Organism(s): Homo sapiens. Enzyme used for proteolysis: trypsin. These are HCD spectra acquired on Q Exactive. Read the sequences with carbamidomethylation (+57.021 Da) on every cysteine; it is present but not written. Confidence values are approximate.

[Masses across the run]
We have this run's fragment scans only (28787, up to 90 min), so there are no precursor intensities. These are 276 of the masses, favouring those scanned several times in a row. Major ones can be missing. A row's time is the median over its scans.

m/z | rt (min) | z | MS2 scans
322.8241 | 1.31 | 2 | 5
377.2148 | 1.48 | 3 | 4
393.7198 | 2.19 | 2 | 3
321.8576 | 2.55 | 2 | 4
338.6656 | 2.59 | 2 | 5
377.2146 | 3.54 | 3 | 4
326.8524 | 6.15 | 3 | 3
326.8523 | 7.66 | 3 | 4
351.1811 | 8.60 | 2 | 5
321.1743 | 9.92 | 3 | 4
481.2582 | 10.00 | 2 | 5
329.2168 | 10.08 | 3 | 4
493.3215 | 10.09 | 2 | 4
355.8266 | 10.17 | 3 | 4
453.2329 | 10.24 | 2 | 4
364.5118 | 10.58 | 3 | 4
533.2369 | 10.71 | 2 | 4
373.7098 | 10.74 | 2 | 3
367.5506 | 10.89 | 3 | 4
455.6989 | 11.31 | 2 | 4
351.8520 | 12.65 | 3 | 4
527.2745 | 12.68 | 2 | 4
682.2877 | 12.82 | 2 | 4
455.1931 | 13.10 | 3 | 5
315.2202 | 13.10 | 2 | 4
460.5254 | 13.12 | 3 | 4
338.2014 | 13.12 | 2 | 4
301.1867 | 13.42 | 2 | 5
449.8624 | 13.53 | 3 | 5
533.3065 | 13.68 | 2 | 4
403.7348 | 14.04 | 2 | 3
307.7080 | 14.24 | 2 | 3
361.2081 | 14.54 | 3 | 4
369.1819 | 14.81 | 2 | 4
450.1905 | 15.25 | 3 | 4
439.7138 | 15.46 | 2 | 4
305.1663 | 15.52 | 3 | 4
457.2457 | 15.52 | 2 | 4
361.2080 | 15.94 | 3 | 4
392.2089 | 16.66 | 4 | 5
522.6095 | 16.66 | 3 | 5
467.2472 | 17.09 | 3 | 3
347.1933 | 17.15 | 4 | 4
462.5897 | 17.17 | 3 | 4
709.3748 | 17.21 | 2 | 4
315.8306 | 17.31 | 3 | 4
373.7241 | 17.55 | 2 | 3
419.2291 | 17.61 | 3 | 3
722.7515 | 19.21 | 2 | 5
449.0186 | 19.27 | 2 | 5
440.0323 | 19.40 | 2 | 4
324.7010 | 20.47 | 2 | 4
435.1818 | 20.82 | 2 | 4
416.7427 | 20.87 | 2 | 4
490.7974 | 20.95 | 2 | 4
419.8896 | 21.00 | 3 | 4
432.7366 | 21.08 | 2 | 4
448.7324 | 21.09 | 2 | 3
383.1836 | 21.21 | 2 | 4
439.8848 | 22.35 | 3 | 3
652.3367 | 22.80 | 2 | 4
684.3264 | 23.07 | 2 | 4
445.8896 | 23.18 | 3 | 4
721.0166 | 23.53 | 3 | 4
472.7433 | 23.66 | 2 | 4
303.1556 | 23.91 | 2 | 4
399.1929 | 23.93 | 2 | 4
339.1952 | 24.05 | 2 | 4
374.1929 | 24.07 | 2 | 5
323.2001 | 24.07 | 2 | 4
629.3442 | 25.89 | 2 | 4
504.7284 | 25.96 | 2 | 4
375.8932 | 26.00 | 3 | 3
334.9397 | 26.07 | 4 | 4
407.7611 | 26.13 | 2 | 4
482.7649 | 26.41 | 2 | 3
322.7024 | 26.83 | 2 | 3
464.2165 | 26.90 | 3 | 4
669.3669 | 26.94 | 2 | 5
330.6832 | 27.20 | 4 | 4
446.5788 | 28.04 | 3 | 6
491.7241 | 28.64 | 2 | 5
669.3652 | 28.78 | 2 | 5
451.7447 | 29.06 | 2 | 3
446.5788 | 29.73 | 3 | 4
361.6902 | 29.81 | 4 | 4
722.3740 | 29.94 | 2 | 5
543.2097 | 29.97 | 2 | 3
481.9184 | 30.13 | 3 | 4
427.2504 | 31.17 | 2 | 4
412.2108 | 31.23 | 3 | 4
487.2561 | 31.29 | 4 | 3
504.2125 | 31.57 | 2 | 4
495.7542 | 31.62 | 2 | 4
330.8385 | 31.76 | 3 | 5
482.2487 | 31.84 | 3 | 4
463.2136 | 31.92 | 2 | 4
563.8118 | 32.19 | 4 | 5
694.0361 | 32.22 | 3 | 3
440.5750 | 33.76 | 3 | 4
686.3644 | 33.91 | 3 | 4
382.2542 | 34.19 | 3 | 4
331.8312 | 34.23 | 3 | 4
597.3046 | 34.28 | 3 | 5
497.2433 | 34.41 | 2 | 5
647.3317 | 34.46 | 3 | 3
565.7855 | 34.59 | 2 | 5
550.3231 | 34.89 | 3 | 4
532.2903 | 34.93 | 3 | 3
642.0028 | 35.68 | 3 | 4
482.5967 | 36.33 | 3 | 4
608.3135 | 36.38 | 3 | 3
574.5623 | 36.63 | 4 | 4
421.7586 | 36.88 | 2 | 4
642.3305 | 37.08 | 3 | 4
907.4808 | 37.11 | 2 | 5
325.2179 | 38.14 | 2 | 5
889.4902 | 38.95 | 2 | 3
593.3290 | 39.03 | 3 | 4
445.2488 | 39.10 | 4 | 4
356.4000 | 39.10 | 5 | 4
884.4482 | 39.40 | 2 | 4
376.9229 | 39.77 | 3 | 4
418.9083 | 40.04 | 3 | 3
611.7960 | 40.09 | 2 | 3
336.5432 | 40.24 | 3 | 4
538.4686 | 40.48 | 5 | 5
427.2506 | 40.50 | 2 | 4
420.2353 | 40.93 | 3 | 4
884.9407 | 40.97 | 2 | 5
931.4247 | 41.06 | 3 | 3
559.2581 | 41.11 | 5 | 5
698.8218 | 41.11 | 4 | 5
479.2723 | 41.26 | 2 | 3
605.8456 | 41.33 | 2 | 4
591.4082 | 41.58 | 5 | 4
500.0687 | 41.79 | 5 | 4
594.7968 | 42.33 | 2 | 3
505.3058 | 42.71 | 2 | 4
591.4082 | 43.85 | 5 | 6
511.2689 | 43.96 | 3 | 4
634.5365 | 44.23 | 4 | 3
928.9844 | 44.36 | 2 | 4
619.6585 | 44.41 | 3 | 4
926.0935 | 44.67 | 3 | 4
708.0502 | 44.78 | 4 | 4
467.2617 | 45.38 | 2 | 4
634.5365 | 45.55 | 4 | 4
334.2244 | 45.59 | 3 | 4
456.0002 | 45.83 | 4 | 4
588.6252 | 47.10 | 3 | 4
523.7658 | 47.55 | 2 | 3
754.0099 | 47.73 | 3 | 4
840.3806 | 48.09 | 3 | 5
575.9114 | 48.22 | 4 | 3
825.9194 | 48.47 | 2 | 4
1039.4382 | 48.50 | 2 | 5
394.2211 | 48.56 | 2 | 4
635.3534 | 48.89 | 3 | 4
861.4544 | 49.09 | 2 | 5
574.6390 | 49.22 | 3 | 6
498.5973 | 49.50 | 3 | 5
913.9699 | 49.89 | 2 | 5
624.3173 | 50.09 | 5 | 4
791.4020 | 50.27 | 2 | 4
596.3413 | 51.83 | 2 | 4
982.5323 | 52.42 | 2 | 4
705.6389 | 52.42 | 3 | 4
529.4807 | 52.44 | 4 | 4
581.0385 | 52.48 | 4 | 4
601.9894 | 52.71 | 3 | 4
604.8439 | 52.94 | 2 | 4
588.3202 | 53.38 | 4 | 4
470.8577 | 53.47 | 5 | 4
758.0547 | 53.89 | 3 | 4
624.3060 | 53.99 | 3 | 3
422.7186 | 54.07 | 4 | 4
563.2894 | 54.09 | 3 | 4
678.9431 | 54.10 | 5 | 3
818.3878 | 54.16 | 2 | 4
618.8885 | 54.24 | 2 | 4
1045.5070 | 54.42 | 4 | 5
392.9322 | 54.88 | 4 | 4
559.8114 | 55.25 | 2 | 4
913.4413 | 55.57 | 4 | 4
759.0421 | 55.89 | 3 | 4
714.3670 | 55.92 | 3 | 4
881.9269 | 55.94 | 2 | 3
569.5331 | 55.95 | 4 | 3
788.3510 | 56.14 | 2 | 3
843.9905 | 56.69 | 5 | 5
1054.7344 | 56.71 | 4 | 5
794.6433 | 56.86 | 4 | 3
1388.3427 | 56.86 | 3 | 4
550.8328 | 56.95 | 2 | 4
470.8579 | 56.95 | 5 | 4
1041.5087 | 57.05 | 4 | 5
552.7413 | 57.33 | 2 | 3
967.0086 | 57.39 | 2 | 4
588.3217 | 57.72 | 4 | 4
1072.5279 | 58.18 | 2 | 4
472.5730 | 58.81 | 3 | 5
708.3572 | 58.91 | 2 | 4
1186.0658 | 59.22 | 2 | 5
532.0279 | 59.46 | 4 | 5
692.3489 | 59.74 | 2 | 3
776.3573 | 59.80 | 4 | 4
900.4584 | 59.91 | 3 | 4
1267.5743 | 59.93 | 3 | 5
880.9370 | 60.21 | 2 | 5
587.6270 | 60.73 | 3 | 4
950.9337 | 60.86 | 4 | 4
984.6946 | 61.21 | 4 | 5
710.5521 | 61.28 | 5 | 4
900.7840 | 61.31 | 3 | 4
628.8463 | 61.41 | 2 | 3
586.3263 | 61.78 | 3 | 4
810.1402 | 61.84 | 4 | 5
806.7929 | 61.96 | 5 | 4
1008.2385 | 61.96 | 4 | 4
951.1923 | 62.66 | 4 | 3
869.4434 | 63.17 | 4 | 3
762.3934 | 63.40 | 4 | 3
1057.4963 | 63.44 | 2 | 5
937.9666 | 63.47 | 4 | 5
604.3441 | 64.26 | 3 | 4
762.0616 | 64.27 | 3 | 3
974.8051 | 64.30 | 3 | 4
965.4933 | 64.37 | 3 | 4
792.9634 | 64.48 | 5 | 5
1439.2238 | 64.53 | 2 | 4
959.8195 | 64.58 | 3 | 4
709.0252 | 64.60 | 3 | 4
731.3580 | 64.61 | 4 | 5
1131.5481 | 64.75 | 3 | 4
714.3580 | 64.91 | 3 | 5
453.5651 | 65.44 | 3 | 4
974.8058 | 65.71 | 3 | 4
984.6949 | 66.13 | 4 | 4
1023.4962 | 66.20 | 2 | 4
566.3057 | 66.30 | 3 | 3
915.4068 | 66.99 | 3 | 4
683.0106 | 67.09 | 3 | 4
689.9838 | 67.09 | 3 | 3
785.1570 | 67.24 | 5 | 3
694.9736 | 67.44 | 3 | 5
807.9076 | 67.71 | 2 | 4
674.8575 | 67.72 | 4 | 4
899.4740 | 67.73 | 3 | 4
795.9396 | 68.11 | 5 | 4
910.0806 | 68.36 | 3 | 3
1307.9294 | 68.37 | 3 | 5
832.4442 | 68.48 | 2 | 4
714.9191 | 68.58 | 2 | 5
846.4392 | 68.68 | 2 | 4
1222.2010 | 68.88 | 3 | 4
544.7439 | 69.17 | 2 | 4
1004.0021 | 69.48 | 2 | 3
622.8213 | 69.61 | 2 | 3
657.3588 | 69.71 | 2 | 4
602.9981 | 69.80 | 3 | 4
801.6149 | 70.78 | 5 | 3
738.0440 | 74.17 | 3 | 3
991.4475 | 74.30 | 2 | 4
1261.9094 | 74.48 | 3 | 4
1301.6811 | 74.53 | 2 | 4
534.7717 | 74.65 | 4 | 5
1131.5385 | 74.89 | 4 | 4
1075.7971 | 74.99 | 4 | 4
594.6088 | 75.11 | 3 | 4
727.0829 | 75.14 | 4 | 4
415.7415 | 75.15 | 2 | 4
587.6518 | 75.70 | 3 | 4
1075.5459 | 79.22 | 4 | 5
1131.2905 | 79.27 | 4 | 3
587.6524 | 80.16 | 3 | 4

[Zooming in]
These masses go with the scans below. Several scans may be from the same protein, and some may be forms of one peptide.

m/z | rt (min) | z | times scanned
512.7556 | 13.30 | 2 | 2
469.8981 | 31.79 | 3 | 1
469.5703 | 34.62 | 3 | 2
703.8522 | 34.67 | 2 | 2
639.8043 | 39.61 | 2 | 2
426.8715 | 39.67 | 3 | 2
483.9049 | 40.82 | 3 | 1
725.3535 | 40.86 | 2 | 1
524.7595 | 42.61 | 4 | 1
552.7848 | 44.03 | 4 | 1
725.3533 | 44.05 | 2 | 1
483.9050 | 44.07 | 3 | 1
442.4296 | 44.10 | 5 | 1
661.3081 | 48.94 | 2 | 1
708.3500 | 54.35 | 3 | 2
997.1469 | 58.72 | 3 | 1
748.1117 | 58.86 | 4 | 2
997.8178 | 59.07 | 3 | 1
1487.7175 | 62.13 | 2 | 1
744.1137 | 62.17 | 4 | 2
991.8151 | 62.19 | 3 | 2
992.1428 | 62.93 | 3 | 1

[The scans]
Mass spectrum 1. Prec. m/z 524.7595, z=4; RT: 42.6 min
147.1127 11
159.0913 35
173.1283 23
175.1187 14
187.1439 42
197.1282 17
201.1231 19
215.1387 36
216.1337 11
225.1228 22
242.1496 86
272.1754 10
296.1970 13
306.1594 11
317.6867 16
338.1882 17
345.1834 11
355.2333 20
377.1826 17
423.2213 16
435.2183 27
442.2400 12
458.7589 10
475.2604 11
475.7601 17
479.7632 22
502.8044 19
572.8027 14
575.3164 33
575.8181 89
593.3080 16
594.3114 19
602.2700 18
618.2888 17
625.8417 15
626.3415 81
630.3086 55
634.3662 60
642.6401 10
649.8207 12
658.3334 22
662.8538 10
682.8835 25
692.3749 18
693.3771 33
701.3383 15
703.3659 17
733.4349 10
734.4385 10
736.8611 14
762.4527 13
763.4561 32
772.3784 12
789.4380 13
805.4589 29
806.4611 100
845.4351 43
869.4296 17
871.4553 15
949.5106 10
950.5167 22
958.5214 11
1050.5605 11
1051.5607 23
Putative peptide: GLKDM(ox)GYGNWISKPQEEK 0.90
Protein: Double-stranded RNA-specific adenosine deaminase (ADAR, P55265)
Ion assignments: 147.1127 -> y1; 159.0913 -> immonium W; 423.2213 -> y7++; 479.7632 -> y8++; 572.8027 -> y9++; 618.2888 -> b6; 630.3086 -> y5; 642.6401 -> y16+++; 649.8207 -> y11-NH3++; 658.3334 -> y11++; 845.4351 -> y7; 958.5214 -> y8
Another precursor seems to contribute: VGGRWFPAVCAHSK, 3+, precursor 524.60. Ions: 442.2400 -> y4; 602.2700 -> y5; 701.3383 -> y6; 703.3659 -> b6; 772.3784 -> y7; 869.4296 -> y8; 871.4553 -> b8

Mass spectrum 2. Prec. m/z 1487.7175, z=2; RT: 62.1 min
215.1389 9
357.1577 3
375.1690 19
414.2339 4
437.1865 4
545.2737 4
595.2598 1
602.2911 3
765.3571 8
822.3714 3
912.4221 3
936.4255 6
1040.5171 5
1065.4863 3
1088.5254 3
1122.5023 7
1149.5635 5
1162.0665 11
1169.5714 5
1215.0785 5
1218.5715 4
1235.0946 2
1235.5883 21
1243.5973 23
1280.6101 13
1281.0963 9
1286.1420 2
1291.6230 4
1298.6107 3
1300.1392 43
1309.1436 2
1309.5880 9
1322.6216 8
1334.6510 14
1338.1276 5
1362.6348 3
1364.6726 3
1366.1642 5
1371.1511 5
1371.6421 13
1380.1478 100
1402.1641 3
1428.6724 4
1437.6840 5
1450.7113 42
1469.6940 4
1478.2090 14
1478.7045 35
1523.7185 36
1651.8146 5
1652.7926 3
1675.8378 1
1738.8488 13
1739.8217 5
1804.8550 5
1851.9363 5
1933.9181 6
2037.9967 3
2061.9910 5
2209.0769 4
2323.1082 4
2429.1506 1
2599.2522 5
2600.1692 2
Putative peptide: GLKDMGYGNWISKPQEEKNFYLCPV as its M+1 isotope 0.99
Protein: Double-stranded RNA-specific adenosine deaminase (ADAR, P55265)
Ion assignments: 215.1389 -> y2; 357.1577 -> y3-H2O; 375.1690 -> y3; 414.2339 -> b4; 437.1865 -> internal YLC; 545.2737 -> b5; 602.2911 -> b6; 765.3571 -> b7; 822.3714 -> b8; 912.4221 -> y7; 936.4255 -> b9; 1040.5171 -> y8; 1088.5254 -> b19++; 1122.5023 -> b10; 1162.0665 -> b20++; 1169.5714 -> y9; 1215.0785 -> y20++; 1218.5715 -> b11-NH3; 1235.0946 -> b21-NH3++; 1235.5883 -> b11; 1243.5973 -> b21++; 1280.6101 -> y21++; 1291.6230 -> b22-NH3++; 1298.6107 -> y10; 1300.1392 -> b22++; 1322.6216 -> b12; 1338.1276 -> y22++; 1371.1511 -> b23-H2O++; 1371.6421 -> b23-NH3++; 1380.1478 -> b23++; 1402.1641 -> y23++; 1428.6724 -> b24++; 1450.7113 -> b13; 1478.2090 -> precursor-H2O++; 1478.7045 -> precursor-NH3++; 1523.7185 -> y12; 1651.8146 -> y13; 1675.8378 -> b15; 1738.8488 -> y14; 1804.8550 -> b16; 1851.9363 -> y15; 1933.9181 -> b17; 2037.9967 -> y16; 2061.9910 -> b18; 2209.0769 -> y18; 2323.1082 -> b20; 2429.1506 -> y20; 2599.2522 -> b22

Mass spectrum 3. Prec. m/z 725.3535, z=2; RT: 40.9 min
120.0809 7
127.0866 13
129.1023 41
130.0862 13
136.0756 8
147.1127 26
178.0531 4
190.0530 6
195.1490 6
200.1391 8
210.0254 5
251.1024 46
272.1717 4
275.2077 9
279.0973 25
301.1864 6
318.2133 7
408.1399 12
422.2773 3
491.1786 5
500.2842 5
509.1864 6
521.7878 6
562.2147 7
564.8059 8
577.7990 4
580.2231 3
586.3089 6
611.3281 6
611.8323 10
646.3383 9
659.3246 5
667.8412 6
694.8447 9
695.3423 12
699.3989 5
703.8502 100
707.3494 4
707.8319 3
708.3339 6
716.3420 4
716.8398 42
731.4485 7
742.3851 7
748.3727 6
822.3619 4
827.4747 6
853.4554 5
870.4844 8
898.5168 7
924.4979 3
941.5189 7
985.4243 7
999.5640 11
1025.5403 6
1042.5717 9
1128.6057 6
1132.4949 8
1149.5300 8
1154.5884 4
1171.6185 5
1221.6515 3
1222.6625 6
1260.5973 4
Putative peptide: DYETAKNYFK(carb)K 0.90
Protein: Double-stranded RNA-specific adenosine deaminase (ADAR, P55265)
Ion assignments: 120.0809 -> immonium F; 129.1023 -> y1-H2O; 130.0862 -> y1-NH3; 136.0756 -> immonium Y; 147.1127 -> y1; 200.1391 -> internal AK; 251.1024 -> a2; 279.0973 -> b2; 301.1864 -> y2-NH3; 318.2133 -> y2; 408.1399 -> b3; 491.1786 -> b4-H2O; 509.1864 -> b4; 521.7878 -> y8++; 562.2147 -> b5-H2O; 577.7990 -> y9-NH3++; 580.2231 -> b5; 586.3089 -> y9++; 659.3246 -> y10-NH3++; 667.8412 -> y10++; 716.3420 -> precursor-H2O++; 716.8398 -> precursor-NH3++; 742.3851 -> y5; 822.3619 -> b7; 853.4554 -> y6-NH3; 870.4844 -> y6; 924.4979 -> y7-NH3; 941.5189 -> y7; 985.4243 -> b8; 1025.5403 -> y8-NH3; 1042.5717 -> y8; 1132.4949 -> b9; 1154.5884 -> y9-NH3; 1171.6185 -> y9

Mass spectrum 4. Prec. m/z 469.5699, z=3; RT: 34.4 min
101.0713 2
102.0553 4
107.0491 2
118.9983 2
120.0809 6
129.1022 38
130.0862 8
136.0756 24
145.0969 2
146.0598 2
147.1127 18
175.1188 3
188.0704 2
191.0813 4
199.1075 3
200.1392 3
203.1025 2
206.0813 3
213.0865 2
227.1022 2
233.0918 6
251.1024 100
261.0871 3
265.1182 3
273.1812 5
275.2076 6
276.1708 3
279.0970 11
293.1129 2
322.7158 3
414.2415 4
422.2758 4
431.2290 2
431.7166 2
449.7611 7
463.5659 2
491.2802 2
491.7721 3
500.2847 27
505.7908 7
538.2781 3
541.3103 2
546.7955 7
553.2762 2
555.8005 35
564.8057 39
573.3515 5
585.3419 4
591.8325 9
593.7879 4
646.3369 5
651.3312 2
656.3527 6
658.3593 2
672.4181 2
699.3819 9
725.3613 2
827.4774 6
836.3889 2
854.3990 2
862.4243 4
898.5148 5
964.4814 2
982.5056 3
Against scan 3, the neutral mass is about 43.00 Da lighter. Shared peaks include scan 3's b2 and y1. Shifted by that mass, divided by the ion's charge: scan 3's y2 to 275.2076, y5 to 699.3819, y6 to 827.4774, y7 to 898.5148, y8++ to 500.2847.
Putative peptide: DYETAKNYFKK 0.99
Protein: Double-stranded RNA-specific adenosine deaminase (ADAR, P55265)
Ion assignments: 102.0553 -> immonium E; 120.0809 -> immonium F; 129.1022 -> y1-H2O; 130.0862 -> y1-NH3; 136.0756 -> immonium Y; 147.1127 -> y1; 200.1392 -> internal AK; 251.1024 -> a2; 261.0871 -> b2-H2O; 265.1182 -> internal YE-CO; 275.2076 -> y2; 276.1708 -> internal FK; 279.0970 -> b2; 293.1129 -> internal YE; 414.2415 -> y6++; 422.2758 -> y3; 431.2290 -> y10+++; 449.7611 -> y7++; 463.5659 -> precursor-H2O+++; 491.2802 -> y8-H2O++; 491.7721 -> y8-NH3++; 500.2847 -> y8++; 553.2762 -> internal KNYF; 555.8005 -> y9-H2O++; 564.8057 -> y9++; 585.3419 -> y4; 646.3369 -> y10++; 699.3819 -> y5; 827.4774 -> y6; 898.5148 -> y7

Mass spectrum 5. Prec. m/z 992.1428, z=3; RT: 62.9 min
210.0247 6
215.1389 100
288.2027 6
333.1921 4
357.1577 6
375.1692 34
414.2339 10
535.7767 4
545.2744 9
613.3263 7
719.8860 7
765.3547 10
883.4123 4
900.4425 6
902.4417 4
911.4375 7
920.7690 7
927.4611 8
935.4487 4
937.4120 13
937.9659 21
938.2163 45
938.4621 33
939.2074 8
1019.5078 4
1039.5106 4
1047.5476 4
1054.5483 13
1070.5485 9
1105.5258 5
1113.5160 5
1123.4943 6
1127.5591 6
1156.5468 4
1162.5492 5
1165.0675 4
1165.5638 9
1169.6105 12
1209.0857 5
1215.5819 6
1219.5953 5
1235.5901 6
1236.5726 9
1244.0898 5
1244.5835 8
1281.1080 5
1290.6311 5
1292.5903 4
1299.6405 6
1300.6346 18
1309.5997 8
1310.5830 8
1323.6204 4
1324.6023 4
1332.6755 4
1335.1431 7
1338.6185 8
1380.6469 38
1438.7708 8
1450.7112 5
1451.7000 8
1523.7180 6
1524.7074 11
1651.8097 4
Putative peptide: GLKDMGYGN(deam)WISKPQEEKNFYLCPV 0.98
Protein: Double-stranded RNA-specific adenosine deaminase (ADAR, P55265)
Ion assignments: 215.1389 -> y2; 357.1577 -> y3-H2O; 375.1692 -> y3; 414.2339 -> b4; 545.2744 -> b5; 765.3547 -> b7; 937.4120 -> b9; 1019.5078 -> y16++; 1105.5258 -> y18++; 1123.4943 -> b10; 1162.5492 -> b20++; 1215.5819 -> y20++; 1235.5901 -> b21-NH3++; 1236.5726 -> b11; 1244.0898 -> b21++; 1244.5835 -> b21++ isotope; 1281.1080 -> y21++; 1300.6346 -> b22++; 1323.6204 -> b12; 1338.6185 -> y22++; 1380.6469 -> b23++; 1450.7112 -> y24-NH3++; 1451.7000 -> b13; 1523.7180 -> y12; 1651.8097 -> y13

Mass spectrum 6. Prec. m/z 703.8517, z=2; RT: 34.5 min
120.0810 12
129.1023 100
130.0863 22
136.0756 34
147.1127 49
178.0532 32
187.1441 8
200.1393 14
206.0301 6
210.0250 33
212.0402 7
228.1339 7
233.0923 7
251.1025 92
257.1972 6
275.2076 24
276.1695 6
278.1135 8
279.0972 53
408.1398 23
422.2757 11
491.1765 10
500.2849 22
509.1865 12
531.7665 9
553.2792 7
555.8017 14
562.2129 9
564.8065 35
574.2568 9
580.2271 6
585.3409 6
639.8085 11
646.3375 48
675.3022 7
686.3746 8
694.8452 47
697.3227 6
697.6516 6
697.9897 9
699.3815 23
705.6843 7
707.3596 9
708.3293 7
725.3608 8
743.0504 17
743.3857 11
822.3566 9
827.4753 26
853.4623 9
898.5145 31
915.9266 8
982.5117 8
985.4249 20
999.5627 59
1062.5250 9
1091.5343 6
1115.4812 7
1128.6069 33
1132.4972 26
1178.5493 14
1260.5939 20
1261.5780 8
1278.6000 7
Same neutral mass as scan 4, at another charge and at about the same time. Recurring here: scan 4's y3, y4, y5, y6, y7, y8++, y9++ and y10++.
Putative peptide: DYETAKNYFKK 0.99
Protein: Double-stranded RNA-specific adenosine deaminase (ADAR, P55265)
Ion assignments: 120.0810 -> immonium F; 129.1023 -> y1-H2O; 130.0863 -> y1-NH3; 136.0756 -> immonium Y; 147.1127 -> y1; 200.1393 -> internal AK; 251.1025 -> a2; 257.1972 -> y2-H2O; 275.2076 -> y2; 276.1695 -> internal FK; 278.1135 -> internal NY; 279.0972 -> b2; 408.1398 -> b3; 422.2757 -> y3; 491.1765 -> b4-H2O; 500.2849 -> y8++; 509.1865 -> b4; 553.2792 -> internal KNYF; 555.8017 -> y9-H2O++; 562.2129 -> b5-H2O; 564.8065 -> y9++; 580.2271 -> b5; 585.3409 -> y4; 646.3375 -> y10++; 694.8452 -> precursor-H2O++; 699.3815 -> y5; 822.3566 -> b7; 827.4753 -> y6; 898.5145 -> y7; 985.4249 -> b8; 999.5627 -> y8; 1128.6069 -> y9; 1132.4972 -> b9; 1260.5939 -> b10

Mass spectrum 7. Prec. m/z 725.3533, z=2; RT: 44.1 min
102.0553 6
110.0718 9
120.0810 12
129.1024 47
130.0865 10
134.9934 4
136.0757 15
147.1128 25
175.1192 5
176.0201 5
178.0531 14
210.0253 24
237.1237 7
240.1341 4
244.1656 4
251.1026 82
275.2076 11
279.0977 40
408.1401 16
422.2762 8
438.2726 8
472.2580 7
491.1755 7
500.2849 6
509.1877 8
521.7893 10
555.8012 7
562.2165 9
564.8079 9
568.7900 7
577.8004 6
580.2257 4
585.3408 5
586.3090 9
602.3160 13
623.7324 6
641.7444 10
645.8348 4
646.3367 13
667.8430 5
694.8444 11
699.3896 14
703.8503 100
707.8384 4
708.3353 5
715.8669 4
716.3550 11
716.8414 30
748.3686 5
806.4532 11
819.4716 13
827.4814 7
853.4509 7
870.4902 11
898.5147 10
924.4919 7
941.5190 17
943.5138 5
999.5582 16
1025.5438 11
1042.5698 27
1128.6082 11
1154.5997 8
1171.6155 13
Same precursor as scan 3, but 3 min later. A modification may sit on another residue here, which would move the fragments between the two sites. The peaks in common include that scan's y1, y6, y7, y8, y8++, y9, y9++ and y10++.
Putative peptide: DYETAK(carb)NYFKK 0.90
Protein: Double-stranded RNA-specific adenosine deaminase (ADAR, P55265)
Ion assignments: 102.0553 -> immonium E; 120.0810 -> immonium F; 129.1024 -> y1-H2O; 130.0865 -> y1-NH3; 136.0757 -> immonium Y; 147.1128 -> y1; 251.1026 -> a2; 275.2076 -> y2; 279.0977 -> b2; 408.1401 -> b3; 422.2762 -> y3; 491.1755 -> b4-H2O; 509.1877 -> b4; 521.7893 -> y8++; 562.2165 -> b5-H2O; 577.8004 -> y9-NH3++; 580.2257 -> b5; 585.3408 -> y4; 586.3090 -> y9++; 667.8430 -> y10++; 699.3896 -> y5; 716.3550 -> precursor-H2O++; 716.8414 -> precursor-NH3++; 853.4509 -> y6-NH3; 870.4902 -> y6; 924.4919 -> y7-NH3; 941.5190 -> y7; 1025.5438 -> y8-NH3; 1042.5698 -> y8; 1171.6155 -> y9

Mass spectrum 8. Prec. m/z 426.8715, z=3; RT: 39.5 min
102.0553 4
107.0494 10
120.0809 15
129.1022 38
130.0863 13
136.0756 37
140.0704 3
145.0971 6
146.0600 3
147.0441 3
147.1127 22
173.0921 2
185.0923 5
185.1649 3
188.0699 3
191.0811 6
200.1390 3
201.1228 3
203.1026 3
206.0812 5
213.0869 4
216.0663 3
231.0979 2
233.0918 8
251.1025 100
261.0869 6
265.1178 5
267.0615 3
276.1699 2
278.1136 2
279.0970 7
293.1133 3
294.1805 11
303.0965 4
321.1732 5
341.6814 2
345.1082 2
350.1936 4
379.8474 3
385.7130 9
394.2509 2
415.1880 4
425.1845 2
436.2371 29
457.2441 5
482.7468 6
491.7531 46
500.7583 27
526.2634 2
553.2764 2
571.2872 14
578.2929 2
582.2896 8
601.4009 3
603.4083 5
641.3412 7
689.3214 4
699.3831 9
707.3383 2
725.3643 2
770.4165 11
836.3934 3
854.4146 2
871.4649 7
Compared with scan 4, the neutral mass is about 128.10 Da lighter. Recurring here: scan 4's b2 and y1. Moved by the same mass, divided by the ion's charge: scan 4's y3 to 294.1805 (y2 here), y4 to 457.2441 (y3 here), y5 to 571.2872 (y4 here), y6 to 699.3831 (y5 here), y6++ to 350.1936 (y5++ here).
Putative peptide: DYETAKNYFK 0.99
Protein: Double-stranded RNA-specific adenosine deaminase (ADAR, P55265)
Ion assignments: 102.0553 -> immonium E; 120.0809 -> immonium F; 129.1022 -> y1-H2O; 130.0863 -> y1-NH3; 136.0756 -> immonium Y; 145.0971 -> internal TA-CO; 147.1127 -> y1; 173.0921 -> internal TA; 200.1390 -> internal AK; 203.1026 -> internal ET-CO; 213.0869 -> internal ET-H2O; 231.0979 -> internal ET; 251.1025 -> a2; 261.0869 -> b2-H2O; 265.1178 -> internal YE-CO; 276.1699 -> y2-H2O; 278.1136 -> internal NY; 279.0970 -> b2; 293.1133 -> internal YE; 294.1805 -> y2; 341.6814 -> y5-NH3++; 350.1936 -> y5++; 385.7130 -> y6++; 425.1845 -> internal NYF; 436.2371 -> y7++; 457.2441 -> y3; 491.7531 -> y8-H2O++; 500.7583 -> y8++; 553.2764 -> y4-H2O; 571.2872 -> y4; 582.2896 -> y9++; 699.3831 -> y5; 770.4165 -> y6; 871.4649 -> y7

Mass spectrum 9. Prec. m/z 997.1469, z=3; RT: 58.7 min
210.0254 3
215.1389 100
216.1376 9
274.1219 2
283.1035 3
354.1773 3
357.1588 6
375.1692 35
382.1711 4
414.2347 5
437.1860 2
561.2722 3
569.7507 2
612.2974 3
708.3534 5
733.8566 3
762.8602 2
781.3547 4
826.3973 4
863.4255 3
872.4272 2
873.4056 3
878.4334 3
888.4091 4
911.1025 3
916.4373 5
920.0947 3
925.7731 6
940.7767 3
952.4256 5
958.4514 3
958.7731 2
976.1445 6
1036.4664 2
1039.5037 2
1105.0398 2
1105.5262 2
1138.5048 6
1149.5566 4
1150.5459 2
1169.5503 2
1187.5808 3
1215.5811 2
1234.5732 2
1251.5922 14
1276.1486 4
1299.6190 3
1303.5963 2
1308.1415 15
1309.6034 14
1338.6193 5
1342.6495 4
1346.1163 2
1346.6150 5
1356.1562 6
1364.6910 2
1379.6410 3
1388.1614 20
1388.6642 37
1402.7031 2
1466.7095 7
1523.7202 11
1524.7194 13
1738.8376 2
Relative to scan 1, this peptide measures about 893.41 Da heavier. Moved by the same mass, divided by the ion's charge: that scan's y5 to 1523.7202 (y12 here), y7 to 1738.8376 (y14 here), y11++ to 1105.0398 (y18++ here).
Putative peptide: GLKDM(ox)GYGNWISKPQEEKNFYLCPV 0.99
Protein: Double-stranded RNA-specific adenosine deaminase (ADAR, P55265)
Ion assignments: 215.1389 -> y2; 274.1219 -> internal LC; 357.1588 -> y3-H2O; 375.1692 -> y3; 382.1711 -> b7-H2O++; 414.2347 -> b4; 437.1860 -> internal YLC; 561.2722 -> b5; 569.7507 -> b10++; 612.2974 -> internal PQEEK; 733.8566 -> b13++; 781.3547 -> b7; 826.3973 -> y13++; 952.4256 -> b9; 1039.5037 -> b18++; 1105.0398 -> y18++; 1138.5048 -> b10; 1169.5503 -> y9; 1187.5808 -> b11-CH4SO; 1234.5732 -> b11-NH3; 1251.5922 -> b11; 1299.6190 -> b22-NH3++; 1308.1415 -> b22++; 1338.6193 -> b12; 1346.1163 -> y22++; 1346.6150 -> y22++ isotope; 1379.6410 -> b23-NH3++; 1388.1614 -> b23++; 1388.6642 -> b23++ isotope; 1402.7031 -> b13-CH4SO; 1466.7095 -> b13; 1523.7202 -> y12; 1524.7194 -> y12 isotope; 1738.8376 -> y14

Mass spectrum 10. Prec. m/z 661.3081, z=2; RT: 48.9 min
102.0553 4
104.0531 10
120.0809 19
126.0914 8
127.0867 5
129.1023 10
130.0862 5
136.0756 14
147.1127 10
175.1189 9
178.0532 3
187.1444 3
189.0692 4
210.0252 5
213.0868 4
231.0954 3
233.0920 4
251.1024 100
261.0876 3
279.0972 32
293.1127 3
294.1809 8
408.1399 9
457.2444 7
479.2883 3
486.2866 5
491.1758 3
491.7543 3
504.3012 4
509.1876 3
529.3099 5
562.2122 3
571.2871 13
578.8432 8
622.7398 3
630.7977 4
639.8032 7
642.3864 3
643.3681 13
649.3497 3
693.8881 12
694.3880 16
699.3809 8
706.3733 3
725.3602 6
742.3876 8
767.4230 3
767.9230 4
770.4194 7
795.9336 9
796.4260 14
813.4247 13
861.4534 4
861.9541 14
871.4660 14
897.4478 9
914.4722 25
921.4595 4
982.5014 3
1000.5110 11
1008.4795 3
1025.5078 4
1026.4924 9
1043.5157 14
Compared with scan 8, the neutral mass is about 43.01 Da heavier. Recurring here: that scan's b2, y1, y2, y3 and y4. Moved by the same mass: that scan's y5 to 742.3876, y6 to 813.4247, y7 to 914.4722.
Putative peptide: DYETAK(carb)NYFK 0.90
Protein: Double-stranded RNA-specific adenosine deaminase (ADAR, P55265)
Ion assignments: 102.0553 -> immonium E; 120.0809 -> immonium F; 129.1023 -> y1-H2O; 130.0862 -> y1-NH3; 136.0756 -> immonium Y; 147.1127 -> y1; 213.0868 -> internal ET-H2O; 231.0954 -> internal ET; 251.1024 -> a2; 261.0876 -> b2-H2O; 279.0972 -> b2; 293.1127 -> internal YE; 294.1809 -> y2; 408.1399 -> b3; 457.2444 -> y3; 491.1758 -> b4-H2O; 509.1876 -> b4; 562.2122 -> b5-H2O; 571.2871 -> y4; 725.3602 -> y5-NH3; 742.3876 -> y5; 813.4247 -> y6; 897.4478 -> y7-NH3; 914.4722 -> y7; 1025.5078 -> y8-H2O; 1026.4924 -> y8-NH3; 1043.5157 -> y8

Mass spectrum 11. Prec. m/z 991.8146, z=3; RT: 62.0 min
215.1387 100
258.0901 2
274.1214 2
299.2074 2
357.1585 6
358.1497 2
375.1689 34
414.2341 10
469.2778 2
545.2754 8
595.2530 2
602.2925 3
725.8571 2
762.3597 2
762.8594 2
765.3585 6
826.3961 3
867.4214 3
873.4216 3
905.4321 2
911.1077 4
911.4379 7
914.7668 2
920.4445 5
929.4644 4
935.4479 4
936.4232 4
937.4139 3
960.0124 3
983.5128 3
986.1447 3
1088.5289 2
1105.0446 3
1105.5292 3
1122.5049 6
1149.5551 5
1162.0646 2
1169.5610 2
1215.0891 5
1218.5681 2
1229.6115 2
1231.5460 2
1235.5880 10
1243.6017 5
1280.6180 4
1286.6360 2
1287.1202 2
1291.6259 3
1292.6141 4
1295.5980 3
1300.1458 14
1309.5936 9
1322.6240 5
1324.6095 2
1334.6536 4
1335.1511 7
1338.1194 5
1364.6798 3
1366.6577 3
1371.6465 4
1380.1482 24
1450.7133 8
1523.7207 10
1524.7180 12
Against scan 5, this peptide measures about 0.98 Da lighter. The peaks in common include scan 5's b4, b5, b7, y2, y3 and y12. Moved by the same mass: scan 5's b9 to 936.4232, b10 to 1122.5049, b11 to 1235.5880, b12 to 1322.6240, b13 to 1450.7133.
Putative peptide: GLKDMGYGNWISKPQEEKNFYLCPV 0.99
Protein: Double-stranded RNA-specific adenosine deaminase (ADAR, P55265)
Ion assignments: 215.1387 -> y2; 258.0901 -> internal CP; 274.1214 -> internal LC; 299.2074 -> b3; 357.1585 -> y3-H2O; 358.1497 -> internal GNW; 375.1689 -> y3; 414.2341 -> b4; 545.2754 -> b5; 602.2925 -> b6; 725.8571 -> b13++; 762.3597 -> y12++; 762.8594 -> y12++ isotope; 765.3585 -> b7; 936.4232 -> b9; 986.1447 -> precursor-NH3+++; 1088.5289 -> b19++; 1105.0446 -> y18++; 1122.5049 -> b10; 1162.0646 -> b20++; 1169.5610 -> y9; 1215.0891 -> y20++; 1218.5681 -> b11-NH3; 1235.5880 -> b11; 1243.6017 -> b21++; 1280.6180 -> y21++; 1291.6259 -> b22-NH3++; 1300.1458 -> b22++; 1322.6240 -> b12; 1338.1194 -> y22++; 1371.6465 -> b23-NH3++; 1380.1482 -> b23++; 1450.7133 -> b13; 1523.7207 -> y12; 1524.7180 -> y12 isotope

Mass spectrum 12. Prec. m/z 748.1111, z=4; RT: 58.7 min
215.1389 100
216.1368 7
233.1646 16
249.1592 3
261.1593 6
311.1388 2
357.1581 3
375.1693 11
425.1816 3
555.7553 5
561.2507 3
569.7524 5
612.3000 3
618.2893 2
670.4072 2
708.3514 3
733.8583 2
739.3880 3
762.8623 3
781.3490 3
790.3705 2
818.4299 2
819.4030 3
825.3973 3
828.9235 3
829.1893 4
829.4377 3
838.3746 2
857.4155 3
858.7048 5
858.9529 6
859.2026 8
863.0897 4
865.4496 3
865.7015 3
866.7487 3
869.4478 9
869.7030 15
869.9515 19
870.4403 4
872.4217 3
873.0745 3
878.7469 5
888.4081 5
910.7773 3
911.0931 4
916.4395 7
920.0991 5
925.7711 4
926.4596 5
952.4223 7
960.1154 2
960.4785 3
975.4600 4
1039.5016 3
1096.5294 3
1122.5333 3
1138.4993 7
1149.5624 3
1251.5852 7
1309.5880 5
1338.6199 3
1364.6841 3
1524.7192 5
Same neutral mass as scan 9, in a different charge state and at about the same time. Shared peaks include that scan's b10, b10++, b11, b12, b13++, b18++, y2 and y3.
Putative peptide: GLKDM(ox)GYGNWISKPQEEKNFYLCPV 0.99
Protein: Double-stranded RNA-specific adenosine deaminase (ADAR, P55265)
Ion assignments: 215.1389 -> y2; 311.1388 -> internal FY; 357.1581 -> y3-H2O; 375.1693 -> y3; 425.1816 -> internal NFY; 561.2507 -> b10-NH3++; 569.7524 -> b10++; 612.3000 -> internal PQEEK; 618.2893 -> b6; 733.8583 -> b13++; 781.3490 -> b7; 838.3746 -> b8; 872.4217 -> b22+++; 925.7711 -> b23+++; 926.4596 -> y15++; 952.4223 -> b9; 975.4600 -> b17++; 1039.5016 -> b18++; 1096.5294 -> b19++; 1138.4993 -> b10; 1251.5852 -> b11; 1338.6199 -> b12

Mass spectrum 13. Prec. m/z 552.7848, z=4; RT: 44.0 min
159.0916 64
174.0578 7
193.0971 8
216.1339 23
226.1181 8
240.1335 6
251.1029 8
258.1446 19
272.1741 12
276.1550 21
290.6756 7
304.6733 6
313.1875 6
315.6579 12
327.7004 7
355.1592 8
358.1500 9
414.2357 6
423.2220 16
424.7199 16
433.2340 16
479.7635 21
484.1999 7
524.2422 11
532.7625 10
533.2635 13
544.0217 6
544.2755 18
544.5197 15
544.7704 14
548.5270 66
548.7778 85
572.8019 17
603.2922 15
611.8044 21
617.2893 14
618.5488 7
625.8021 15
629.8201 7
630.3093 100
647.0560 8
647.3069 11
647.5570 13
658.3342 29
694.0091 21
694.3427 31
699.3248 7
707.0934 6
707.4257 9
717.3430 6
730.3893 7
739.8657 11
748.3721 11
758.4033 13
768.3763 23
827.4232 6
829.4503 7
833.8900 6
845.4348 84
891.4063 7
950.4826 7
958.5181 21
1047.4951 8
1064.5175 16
Compared with scan 1, the neutral mass is about 112.10 Da heavier. The peaks in common include scan 1's y5, y7, y7++, y8, y8++, y9++ and y11++. Shifted by that mass: scan 1's b6 to 730.3893 (b7 here).
Putative peptide: KGLKDMGYGNWISKPQEEK 0.99
Protein: Double-stranded RNA-specific adenosine deaminase (ADAR, P55265)
Ion assignments: 159.0916 -> immonium W; 216.1339 -> internal SK; 226.1181 -> internal PQ; 258.1446 -> y2-H2O; 276.1550 -> y2; 313.1875 -> internal SKP; 315.6579 -> y5++; 355.1592 -> internal PQE; 358.1500 -> internal GNW; 414.2357 -> internal GLKD; 423.2220 -> y7++; 479.7635 -> y8++; 484.1999 -> internal PQEE; 532.7625 -> b10++; 533.2635 -> b10++ isotope; 548.5270 -> precursor-NH3++++; 548.7778 -> precursor-NH3++++ isotope; 572.8019 -> y9++; 617.2893 -> b11-NH3++; 625.8021 -> b11++; 629.8201 -> y10++; 630.3093 -> y5; 658.3342 -> y11++; 694.0091 -> y18+++; 694.3427 -> y18+++ isotope; 717.3430 -> b13-NH3++; 730.3893 -> b7; 739.8657 -> y12++; 758.4033 -> y6; 768.3763 -> y13++; 827.4232 -> y7-H2O; 833.8900 -> y14++; 845.4348 -> y7; 891.4063 -> y15++; 950.4826 -> b9; 958.5181 -> y8; 1047.4951 -> b10-NH3; 1064.5175 -> b10

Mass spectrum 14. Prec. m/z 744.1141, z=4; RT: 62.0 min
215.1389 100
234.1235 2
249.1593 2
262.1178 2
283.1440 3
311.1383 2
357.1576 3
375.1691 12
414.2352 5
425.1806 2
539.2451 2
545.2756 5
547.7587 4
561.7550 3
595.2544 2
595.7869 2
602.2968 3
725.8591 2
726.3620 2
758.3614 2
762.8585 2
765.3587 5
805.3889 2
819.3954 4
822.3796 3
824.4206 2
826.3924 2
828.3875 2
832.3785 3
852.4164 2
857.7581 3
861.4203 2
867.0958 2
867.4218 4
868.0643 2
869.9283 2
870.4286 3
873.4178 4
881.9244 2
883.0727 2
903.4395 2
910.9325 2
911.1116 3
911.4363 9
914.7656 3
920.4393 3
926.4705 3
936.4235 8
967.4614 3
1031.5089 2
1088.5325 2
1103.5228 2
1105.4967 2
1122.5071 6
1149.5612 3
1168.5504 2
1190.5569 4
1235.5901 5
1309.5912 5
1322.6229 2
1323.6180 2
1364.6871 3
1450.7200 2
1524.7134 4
The same neutral mass as scan 11, at another charge and at about the same time. Recurring here: that scan's b10, b11, b12, b13, b13++, b19++, y2 and y3.
Putative peptide: GLKDMGYGNWISKPQEEKNFYLCPV 0.99
Protein: Double-stranded RNA-specific adenosine deaminase (ADAR, P55265)
Ion assignments: 215.1389 -> y2; 234.1235 -> internal NF-CO; 262.1178 -> internal NF; 283.1440 -> internal FY-CO; 311.1383 -> internal FY; 357.1576 -> y3-H2O; 375.1691 -> y3; 414.2352 -> b4; 425.1806 -> internal NFY; 545.2756 -> b5; 561.7550 -> b10++; 602.2968 -> b6; 725.8591 -> b13++; 726.3620 -> b13++ isotope; 765.3587 -> b7; 822.3796 -> b8; 861.4203 -> y14-NH3++; 867.0958 -> b22+++; 869.9283 -> y14++; 870.4286 -> y14++ isotope; 920.4393 -> b23+++; 926.4705 -> y15++; 936.4235 -> b9; 967.4614 -> b17++; 1031.5089 -> b18++; 1088.5325 -> b19++; 1122.5071 -> b10; 1235.5901 -> b11; 1322.6229 -> b12; 1323.6180 -> b12 isotope; 1450.7200 -> b13

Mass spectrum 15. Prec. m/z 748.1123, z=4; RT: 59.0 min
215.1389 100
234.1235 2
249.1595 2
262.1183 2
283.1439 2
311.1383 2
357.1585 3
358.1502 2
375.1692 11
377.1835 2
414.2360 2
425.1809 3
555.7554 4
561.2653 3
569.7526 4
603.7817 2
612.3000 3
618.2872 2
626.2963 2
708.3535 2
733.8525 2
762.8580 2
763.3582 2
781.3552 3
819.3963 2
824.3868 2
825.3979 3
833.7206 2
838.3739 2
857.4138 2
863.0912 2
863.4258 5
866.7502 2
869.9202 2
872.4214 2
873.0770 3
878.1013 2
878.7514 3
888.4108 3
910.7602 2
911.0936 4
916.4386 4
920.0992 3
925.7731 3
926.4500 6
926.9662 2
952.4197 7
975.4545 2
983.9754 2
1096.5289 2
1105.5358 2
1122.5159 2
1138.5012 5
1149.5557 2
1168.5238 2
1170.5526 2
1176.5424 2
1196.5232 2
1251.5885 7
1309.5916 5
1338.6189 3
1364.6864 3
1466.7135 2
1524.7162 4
The same neutral mass as scan 9, in a different charge state and at about the same time. Recurring here: that scan's b10, b10++, b11, b12, b13, b13++, y2 and y3.
Putative peptide: GLKDM(ox)GYGNWISKPQEEKNFYLCPV 0.99
Protein: Double-stranded RNA-specific adenosine deaminase (ADAR, P55265)
Ion assignments: 215.1389 -> y2; 234.1235 -> internal NF-CO; 262.1183 -> internal NF; 283.1439 -> internal FY-CO; 311.1383 -> internal FY; 357.1585 -> y3-H2O; 358.1502 -> internal GNW; 375.1692 -> y3; 414.2360 -> b4; 425.1809 -> internal NFY; 561.2653 -> b5; 569.7526 -> b10++; 612.3000 -> internal PQEEK; 618.2872 -> b6; 626.2963 -> b11++; 733.8525 -> b13++; 763.3582 -> b7-H2O; 781.3552 -> b7; 838.3739 -> b8; 869.9202 -> y14++; 872.4214 -> b22+++; 925.7731 -> b23+++; 952.4197 -> b9; 975.4545 -> b17++; 1096.5289 -> b19++; 1138.5012 -> b10; 1251.5885 -> b11; 1338.6189 -> b12; 1466.7135 -> b13

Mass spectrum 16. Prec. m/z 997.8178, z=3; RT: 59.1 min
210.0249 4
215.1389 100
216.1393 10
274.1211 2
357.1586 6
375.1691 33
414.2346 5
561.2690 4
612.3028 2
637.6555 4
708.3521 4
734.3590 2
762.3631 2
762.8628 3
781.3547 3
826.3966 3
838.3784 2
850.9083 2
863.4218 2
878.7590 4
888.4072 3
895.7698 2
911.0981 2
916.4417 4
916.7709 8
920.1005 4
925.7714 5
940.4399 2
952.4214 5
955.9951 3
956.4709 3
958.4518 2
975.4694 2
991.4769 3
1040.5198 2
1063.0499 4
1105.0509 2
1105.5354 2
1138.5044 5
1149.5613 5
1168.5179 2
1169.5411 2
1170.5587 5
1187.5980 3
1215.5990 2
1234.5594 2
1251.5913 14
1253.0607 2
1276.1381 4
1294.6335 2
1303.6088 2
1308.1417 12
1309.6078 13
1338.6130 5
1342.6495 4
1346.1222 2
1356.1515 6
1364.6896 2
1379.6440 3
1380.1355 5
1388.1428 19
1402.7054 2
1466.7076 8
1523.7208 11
Putative peptide: GLKDM(ox)GYGNWISKPQEEKNFYLCPV as its M+2 isotope 0.99
Protein: Double-stranded RNA-specific adenosine deaminase (ADAR, P55265)
Ion assignments: 215.1389 -> y2; 274.1211 -> internal LC; 357.1586 -> y3-H2O; 375.1691 -> y3; 414.2346 -> b4; 561.2690 -> b5; 612.3028 -> internal PQEEK; 762.3631 -> y12++; 762.8628 -> y12++ isotope; 781.3547 -> b7; 826.3966 -> y13++; 838.3784 -> b8; 940.4399 -> y23+++; 952.4214 -> b9; 975.4694 -> b17++; 991.4769 -> precursor-NH3+++; 1040.5198 -> y8; 1105.0509 -> y18++; 1138.5044 -> b10; 1234.5594 -> b11-NH3; 1251.5913 -> b11; 1308.1417 -> b22++; 1338.6130 -> b12; 1346.1222 -> y22++; 1379.6440 -> b23-NH3++; 1380.1355 -> b23-NH3++ isotope; 1388.1428 -> b23++; 1402.7054 -> b13-CH4SO; 1466.7076 -> b13; 1523.7208 -> y12

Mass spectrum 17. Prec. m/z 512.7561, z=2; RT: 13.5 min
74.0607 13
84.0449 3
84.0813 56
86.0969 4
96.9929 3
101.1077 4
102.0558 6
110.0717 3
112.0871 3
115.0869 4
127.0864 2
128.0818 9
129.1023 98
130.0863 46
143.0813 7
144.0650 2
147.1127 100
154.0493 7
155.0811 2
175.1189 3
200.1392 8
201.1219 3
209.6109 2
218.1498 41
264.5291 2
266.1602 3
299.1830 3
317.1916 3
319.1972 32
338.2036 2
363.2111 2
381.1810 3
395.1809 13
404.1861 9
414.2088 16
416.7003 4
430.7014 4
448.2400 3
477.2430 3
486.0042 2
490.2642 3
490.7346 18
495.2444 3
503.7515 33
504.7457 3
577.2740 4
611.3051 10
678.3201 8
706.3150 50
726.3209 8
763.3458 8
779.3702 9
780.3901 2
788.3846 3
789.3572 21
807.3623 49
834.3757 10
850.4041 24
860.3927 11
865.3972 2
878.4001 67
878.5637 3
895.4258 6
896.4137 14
Putative peptide: AARDYETAK 0.99
Protein: Double-stranded RNA-specific adenosine deaminase (ADAR, P55265)
Ion assignments: 74.0607 -> immonium T; 84.0449 -> immonium E-H2O; 84.0813 -> immonium K-NH3; 101.1077 -> immonium K; 102.0558 -> immonium E; 112.0871 -> immonium R-NH3; 115.0869 -> a2; 129.1023 -> y1-H2O; 130.0863 -> y1-NH3; 143.0813 -> b2; 147.1127 -> y1; 200.1392 -> y2-H2O; 201.1219 -> y2-NH3; 218.1498 -> y2; 299.1830 -> b3; 319.1972 -> y3; 395.1809 -> b7-H2O++; 404.1861 -> b7++; 414.2088 -> b4; 430.7014 -> b8-H2O++; 448.2400 -> y4; 503.7515 -> precursor-H2O++; 577.2740 -> b5; 611.3051 -> y5; 678.3201 -> a6; 706.3150 -> b6; 779.3702 -> a7; 789.3572 -> b7-H2O; 807.3623 -> b7; 850.4041 -> a8; 860.3927 -> b8-H2O; 865.3972 -> y7-NH3; 878.4001 -> b8

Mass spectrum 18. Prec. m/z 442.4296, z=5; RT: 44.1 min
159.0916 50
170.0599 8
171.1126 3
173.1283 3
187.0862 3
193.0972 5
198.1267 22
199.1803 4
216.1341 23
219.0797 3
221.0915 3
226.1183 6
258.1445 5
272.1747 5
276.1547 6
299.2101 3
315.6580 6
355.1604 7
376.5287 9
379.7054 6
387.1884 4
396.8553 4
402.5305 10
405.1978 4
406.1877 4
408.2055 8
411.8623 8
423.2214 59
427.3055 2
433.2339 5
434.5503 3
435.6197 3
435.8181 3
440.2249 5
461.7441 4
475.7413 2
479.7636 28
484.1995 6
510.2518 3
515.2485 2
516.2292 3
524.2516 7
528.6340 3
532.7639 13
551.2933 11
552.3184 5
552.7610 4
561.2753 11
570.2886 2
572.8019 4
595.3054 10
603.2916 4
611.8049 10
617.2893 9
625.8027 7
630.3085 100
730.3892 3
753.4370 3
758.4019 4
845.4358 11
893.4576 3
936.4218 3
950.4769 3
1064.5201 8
The same neutral mass as scan 13, at another charge and at about the same time. Shared peaks include that scan's y2, y5, y5++, y6, y7, y7++, y8++ and y9++.
Putative peptide: KGLKDMGYGNWISKPQEEK 0.99
Protein: Double-stranded RNA-specific adenosine deaminase (ADAR, P55265)
Ion assignments: 159.0916 -> immonium W; 171.1126 -> internal GL; 193.0972 -> internal GY-CO; 216.1341 -> internal SK; 221.0915 -> internal GY; 226.1183 -> internal PQ; 258.1445 -> y2-H2O; 276.1547 -> y2; 299.2101 -> b3; 315.6580 -> y5++; 355.1604 -> internal PQE; 379.7054 -> y6++; 387.1884 -> y3-H2O; 405.1978 -> y3; 423.2214 -> y7++; 427.3055 -> b4; 475.7413 -> b9++; 479.7636 -> y8++; 515.2485 -> y4-H2O; 516.2292 -> y4-NH3; 524.2516 -> b10-NH3++; 532.7639 -> b10++; 572.8019 -> y9++; 617.2893 -> b11-NH3++; 625.8027 -> b11++; 630.3085 -> y5; 730.3892 -> b7; 758.4019 -> y6; 845.4358 -> y7; 893.4576 -> b8; 950.4769 -> b9; 1064.5201 -> b10

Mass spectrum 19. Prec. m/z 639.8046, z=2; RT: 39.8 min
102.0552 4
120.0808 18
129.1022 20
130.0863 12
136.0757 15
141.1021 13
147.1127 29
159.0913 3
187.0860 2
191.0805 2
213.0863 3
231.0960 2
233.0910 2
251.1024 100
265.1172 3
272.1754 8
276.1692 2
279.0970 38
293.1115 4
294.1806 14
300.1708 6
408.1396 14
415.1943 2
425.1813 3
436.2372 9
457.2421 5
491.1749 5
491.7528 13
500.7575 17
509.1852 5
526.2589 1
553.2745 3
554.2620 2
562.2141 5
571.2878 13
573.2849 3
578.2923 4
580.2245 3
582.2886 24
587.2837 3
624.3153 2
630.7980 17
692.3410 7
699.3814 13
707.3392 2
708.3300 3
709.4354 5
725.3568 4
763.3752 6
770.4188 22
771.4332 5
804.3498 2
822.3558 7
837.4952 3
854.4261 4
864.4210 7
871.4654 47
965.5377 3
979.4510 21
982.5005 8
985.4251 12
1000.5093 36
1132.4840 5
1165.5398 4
The same neutral mass as scan 8, at another charge and at about the same time. The peaks in common include that scan's y3, y4, y5, y6, y7, y7++, y8++ and y9++.
Putative peptide: DYETAKNYFK 0.99
Protein: Double-stranded RNA-specific adenosine deaminase (ADAR, P55265)
Ion assignments: 102.0552 -> immonium E; 120.0808 -> immonium F; 129.1022 -> y1-H2O; 130.0863 -> y1-NH3; 136.0757 -> immonium Y; 147.1127 -> y1; 213.0863 -> internal ET-H2O; 231.0960 -> internal ET; 251.1024 -> a2; 265.1172 -> internal YE-CO; 276.1692 -> y2-H2O; 279.0970 -> b2; 293.1115 -> internal YE; 294.1806 -> y2; 408.1396 -> b3; 425.1813 -> internal NYF; 436.2372 -> y7++; 457.2421 -> y3; 491.1749 -> b4-H2O; 491.7528 -> y8-H2O++; 500.7575 -> y8++; 509.1852 -> b4; 553.2745 -> y4-H2O; 554.2620 -> y4-NH3; 562.2141 -> b5-H2O; 571.2878 -> y4; 573.2849 -> y9-H2O++; 580.2245 -> b5; 582.2886 -> y9++; 630.7980 -> precursor-H2O++; 699.3814 -> y5; 770.4188 -> y6; 804.3498 -> b7-H2O; 822.3558 -> b7; 871.4654 -> y7; 982.5005 -> y8-H2O; 985.4251 -> b8; 1000.5093 -> y8; 1132.4840 -> b9

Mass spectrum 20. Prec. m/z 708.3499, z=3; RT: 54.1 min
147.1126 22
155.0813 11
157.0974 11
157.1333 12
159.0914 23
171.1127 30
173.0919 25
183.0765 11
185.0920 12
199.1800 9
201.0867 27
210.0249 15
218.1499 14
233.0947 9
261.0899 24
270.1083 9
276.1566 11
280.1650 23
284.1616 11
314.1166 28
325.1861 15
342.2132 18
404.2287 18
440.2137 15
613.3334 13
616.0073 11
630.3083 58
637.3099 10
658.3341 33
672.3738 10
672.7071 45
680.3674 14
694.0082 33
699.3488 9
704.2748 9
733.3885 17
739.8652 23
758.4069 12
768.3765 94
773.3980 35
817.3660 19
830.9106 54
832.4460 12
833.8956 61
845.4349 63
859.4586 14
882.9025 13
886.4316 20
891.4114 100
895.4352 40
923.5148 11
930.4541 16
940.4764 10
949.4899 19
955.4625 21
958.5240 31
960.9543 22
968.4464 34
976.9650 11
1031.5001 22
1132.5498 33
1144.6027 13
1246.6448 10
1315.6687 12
Against scan 1, the neutral mass is about 27.02 Da heavier. Recurring here: scan 1's y1, y5, y7, y8 and y11++.
Putative peptide: GLK(carb)DMGYGNWISKPQEEK 0.90
Protein: Double-stranded RNA-specific adenosine deaminase (ADAR, P55265)
Ion assignments: 147.1126 -> y1; 159.0914 -> immonium W; 171.1127 -> b2; 276.1566 -> y2; 325.1861 -> b3-NH3; 342.2132 -> b3; 440.2137 -> b4-NH3; 630.3083 -> y5; 658.3341 -> y11++; 739.8652 -> y12++; 758.4069 -> y6; 768.3765 -> y13++; 833.8956 -> y14++; 845.4349 -> y7; 882.9025 -> y15-NH3++; 891.4114 -> y15++; 958.5240 -> y8; 968.4464 -> y16-NH3++; 976.9650 -> y16++; 1144.6027 -> y9; 1315.6687 -> y11

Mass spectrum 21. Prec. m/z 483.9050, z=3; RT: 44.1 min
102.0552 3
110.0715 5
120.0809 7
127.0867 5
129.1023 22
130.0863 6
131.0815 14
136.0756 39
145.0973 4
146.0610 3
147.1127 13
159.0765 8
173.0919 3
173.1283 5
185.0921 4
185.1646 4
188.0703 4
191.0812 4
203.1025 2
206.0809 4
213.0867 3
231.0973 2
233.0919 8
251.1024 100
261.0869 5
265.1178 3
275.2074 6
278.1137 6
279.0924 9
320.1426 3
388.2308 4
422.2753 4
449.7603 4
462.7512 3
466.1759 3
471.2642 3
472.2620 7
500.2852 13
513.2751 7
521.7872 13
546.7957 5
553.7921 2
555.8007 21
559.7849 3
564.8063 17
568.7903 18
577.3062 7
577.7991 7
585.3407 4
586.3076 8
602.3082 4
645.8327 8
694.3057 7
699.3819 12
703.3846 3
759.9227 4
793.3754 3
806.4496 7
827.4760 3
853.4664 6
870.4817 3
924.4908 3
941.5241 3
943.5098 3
Same neutral mass as scan 3, at another charge, but 3 min later. A modification may sit on another residue here, which would move the fragments between the two sites. Shared peaks include scan 3's y1, y6, y7, y8++ and y9++.
Putative peptide: DYETAK(carb)NYFKK 0.90
Protein: Double-stranded RNA-specific adenosine deaminase (ADAR, P55265)
Ion assignments: 102.0552 -> immonium E; 120.0809 -> immonium F; 129.1023 -> y1-H2O; 130.0863 -> y1-NH3; 136.0756 -> immonium Y; 145.0973 -> internal TA-CO; 147.1127 -> y1; 173.0919 -> internal TA; 203.1025 -> internal ET-CO; 213.0867 -> internal ET-H2O; 231.0973 -> internal ET; 251.1024 -> a2; 261.0869 -> b2-H2O; 275.2074 -> y2; 278.1137 -> internal NY; 422.2753 -> y3; 462.7512 -> y7-NH3++; 471.2642 -> y7++; 513.2751 -> y8-NH3++; 521.7872 -> y8++; 577.3062 -> y9-H2O++; 577.7991 -> y9-NH3++; 585.3407 -> y4; 586.3076 -> y9++; 699.3819 -> y5; 870.4817 -> y6; 924.4908 -> y7-NH3; 941.5241 -> y7

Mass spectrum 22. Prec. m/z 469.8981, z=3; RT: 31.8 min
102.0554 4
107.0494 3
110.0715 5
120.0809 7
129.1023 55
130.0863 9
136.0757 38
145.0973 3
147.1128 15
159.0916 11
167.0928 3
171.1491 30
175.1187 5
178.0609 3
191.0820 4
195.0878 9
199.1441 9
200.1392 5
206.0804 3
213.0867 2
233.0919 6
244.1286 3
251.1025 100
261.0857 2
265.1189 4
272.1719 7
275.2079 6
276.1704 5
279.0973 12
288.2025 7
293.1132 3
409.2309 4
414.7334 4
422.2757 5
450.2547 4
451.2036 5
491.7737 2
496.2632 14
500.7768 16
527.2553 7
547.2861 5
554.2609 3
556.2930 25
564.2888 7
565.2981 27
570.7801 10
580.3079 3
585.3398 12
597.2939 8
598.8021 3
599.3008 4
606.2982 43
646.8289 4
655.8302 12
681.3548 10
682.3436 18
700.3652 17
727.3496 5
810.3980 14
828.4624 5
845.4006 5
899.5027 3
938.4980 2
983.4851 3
Compared with scan 6, this peptide measures about 0.98 Da heavier. The peaks in common include that scan's b2, y1, y2, y3 and y4. Moved by the same mass, divided by the ion's charge: scan 6's y5 to 700.3652, y6 to 828.4624, y7 to 899.5027, y8++ to 500.7768, y9++ to 565.2981.
Putative peptide: DYETAKN(deam)YFKK 0.99
Protein: Double-stranded RNA-specific adenosine deaminase (ADAR, P55265)
Ion assignments: 102.0554 -> immonium E; 120.0809 -> immonium F; 129.1023 -> y1-H2O; 130.0863 -> y1-NH3; 136.0757 -> immonium Y; 147.1128 -> y1; 200.1392 -> internal AK; 244.1286 -> internal KN(deam); 251.1025 -> a2; 261.0857 -> b2-H2O; 265.1189 -> internal YE-CO; 275.2079 -> y2; 276.1704 -> internal FK; 279.0973 -> b2; 293.1132 -> internal YE; 414.7334 -> y6++; 422.2757 -> y3; 450.2547 -> y7++; 491.7737 -> y8-H2O++; 500.7768 -> y8++; 554.2609 -> internal KN(deam)YF; 556.2930 -> y9-H2O++; 565.2981 -> y9++; 585.3398 -> y4; 646.8289 -> y10++; 700.3652 -> y5; 828.4624 -> y6; 899.5027 -> y7

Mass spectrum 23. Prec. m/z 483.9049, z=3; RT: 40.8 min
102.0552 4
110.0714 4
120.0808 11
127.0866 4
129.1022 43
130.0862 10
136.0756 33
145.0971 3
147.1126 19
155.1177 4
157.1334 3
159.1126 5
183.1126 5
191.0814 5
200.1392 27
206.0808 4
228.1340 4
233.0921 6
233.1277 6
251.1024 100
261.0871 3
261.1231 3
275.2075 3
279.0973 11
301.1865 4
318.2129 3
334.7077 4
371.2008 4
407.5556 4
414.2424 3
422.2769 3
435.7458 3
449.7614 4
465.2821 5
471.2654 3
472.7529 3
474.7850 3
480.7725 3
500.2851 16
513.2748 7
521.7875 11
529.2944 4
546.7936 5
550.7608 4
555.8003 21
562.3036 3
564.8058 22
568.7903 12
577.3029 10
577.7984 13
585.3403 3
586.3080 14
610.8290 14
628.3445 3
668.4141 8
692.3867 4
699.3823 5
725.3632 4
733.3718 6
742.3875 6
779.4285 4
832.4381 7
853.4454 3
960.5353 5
Same precursor as scan 21, but 3 min earlier. A modification may sit on another residue here, which would move the fragments between the two sites. Shared peaks include scan 21's y1, y7++, y8++ and y9++.
Putative peptide: DYETAKNYFK(carb)K 0.85; alternatively other 0.15
Protein: Double-stranded RNA-specific adenosine deaminase (ADAR, P55265)
Ion assignments: 102.0552 -> immonium E; 120.0808 -> immonium F; 129.1022 -> y1-H2O; 130.0862 -> y1-NH3; 136.0756 -> immonium Y; 147.1126 -> y1; 200.1392 -> internal AK; 251.1024 -> a2; 261.0871 -> b2-H2O; 279.0973 -> b2; 301.1865 -> y2-NH3; 318.2129 -> y2; 435.7458 -> y6++; 465.2821 -> y3; 471.2654 -> y7++; 513.2748 -> y8-NH3++; 521.7875 -> y8++; 577.3029 -> y9-H2O++; 577.7984 -> y9-NH3++; 586.3080 -> y9++; 628.3445 -> y4; 725.3632 -> y5-NH3; 742.3875 -> y5

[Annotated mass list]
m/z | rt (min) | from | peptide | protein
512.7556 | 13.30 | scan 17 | AARDYETAK | ADAR
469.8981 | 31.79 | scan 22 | DYETAKN(deam)YFKK | ADAR
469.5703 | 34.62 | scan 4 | DYETAKNYFKK | ADAR
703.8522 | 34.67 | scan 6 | DYETAKNYFKK | ADAR
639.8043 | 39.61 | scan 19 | DYETAKNYFK | ADAR
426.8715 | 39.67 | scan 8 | DYETAKNYFK | ADAR
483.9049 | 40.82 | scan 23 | DYETAKNYFK(carb)K | ADAR
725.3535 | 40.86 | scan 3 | DYETAKNYFK(carb)K | ADAR
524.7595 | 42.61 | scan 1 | GLKDM(ox)GYGNWISKPQEEK | ADAR
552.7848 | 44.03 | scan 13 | KGLKDMGYGNWISKPQEEK | ADAR
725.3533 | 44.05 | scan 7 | DYETAK(carb)NYFKK | ADAR
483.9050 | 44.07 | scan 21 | DYETAK(carb)NYFKK | ADAR
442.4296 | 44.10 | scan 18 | KGLKDMGYGNWISKPQEEK | ADAR
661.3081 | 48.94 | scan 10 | DYETAK(carb)NYFK | ADAR
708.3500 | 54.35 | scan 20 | GLK(carb)DMGYGNWISKPQEEK | ADAR
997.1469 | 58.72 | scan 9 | GLKDM(ox)GYGNWISKPQEEKNFYLCPV | ADAR
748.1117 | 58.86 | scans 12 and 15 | GLKDM(ox)GYGNWISKPQEEKNFYLCPV | ADAR
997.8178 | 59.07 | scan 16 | GLKDM(ox)GYGNWISKPQEEKNFYLCPV as its M+2 isotope | ADAR
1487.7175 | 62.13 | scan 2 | GLKDMGYGNWISKPQEEKNFYLCPV as its M+1 isotope | ADAR
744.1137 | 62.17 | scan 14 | GLKDMGYGNWISKPQEEKNFYLCPV | ADAR
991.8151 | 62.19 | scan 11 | GLKDMGYGNWISKPQEEKNFYLCPV | ADAR
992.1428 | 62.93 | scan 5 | GLKDMGYGN(deam)WISKPQEEKNFYLCPV | ADAR

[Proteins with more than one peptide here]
- Scans 1, 2, 3, 4, 5, 6, 7, 8, 9, 10, 11, 12, 13, 14, 15, 16, 17, 18, 19, 20, 21, 22 and 23: 6 peptides of Double-stranded RNA-specific adenosine deaminase (ADAR, P55265). These scans cover residues 1188-1226 of its 1226 residues.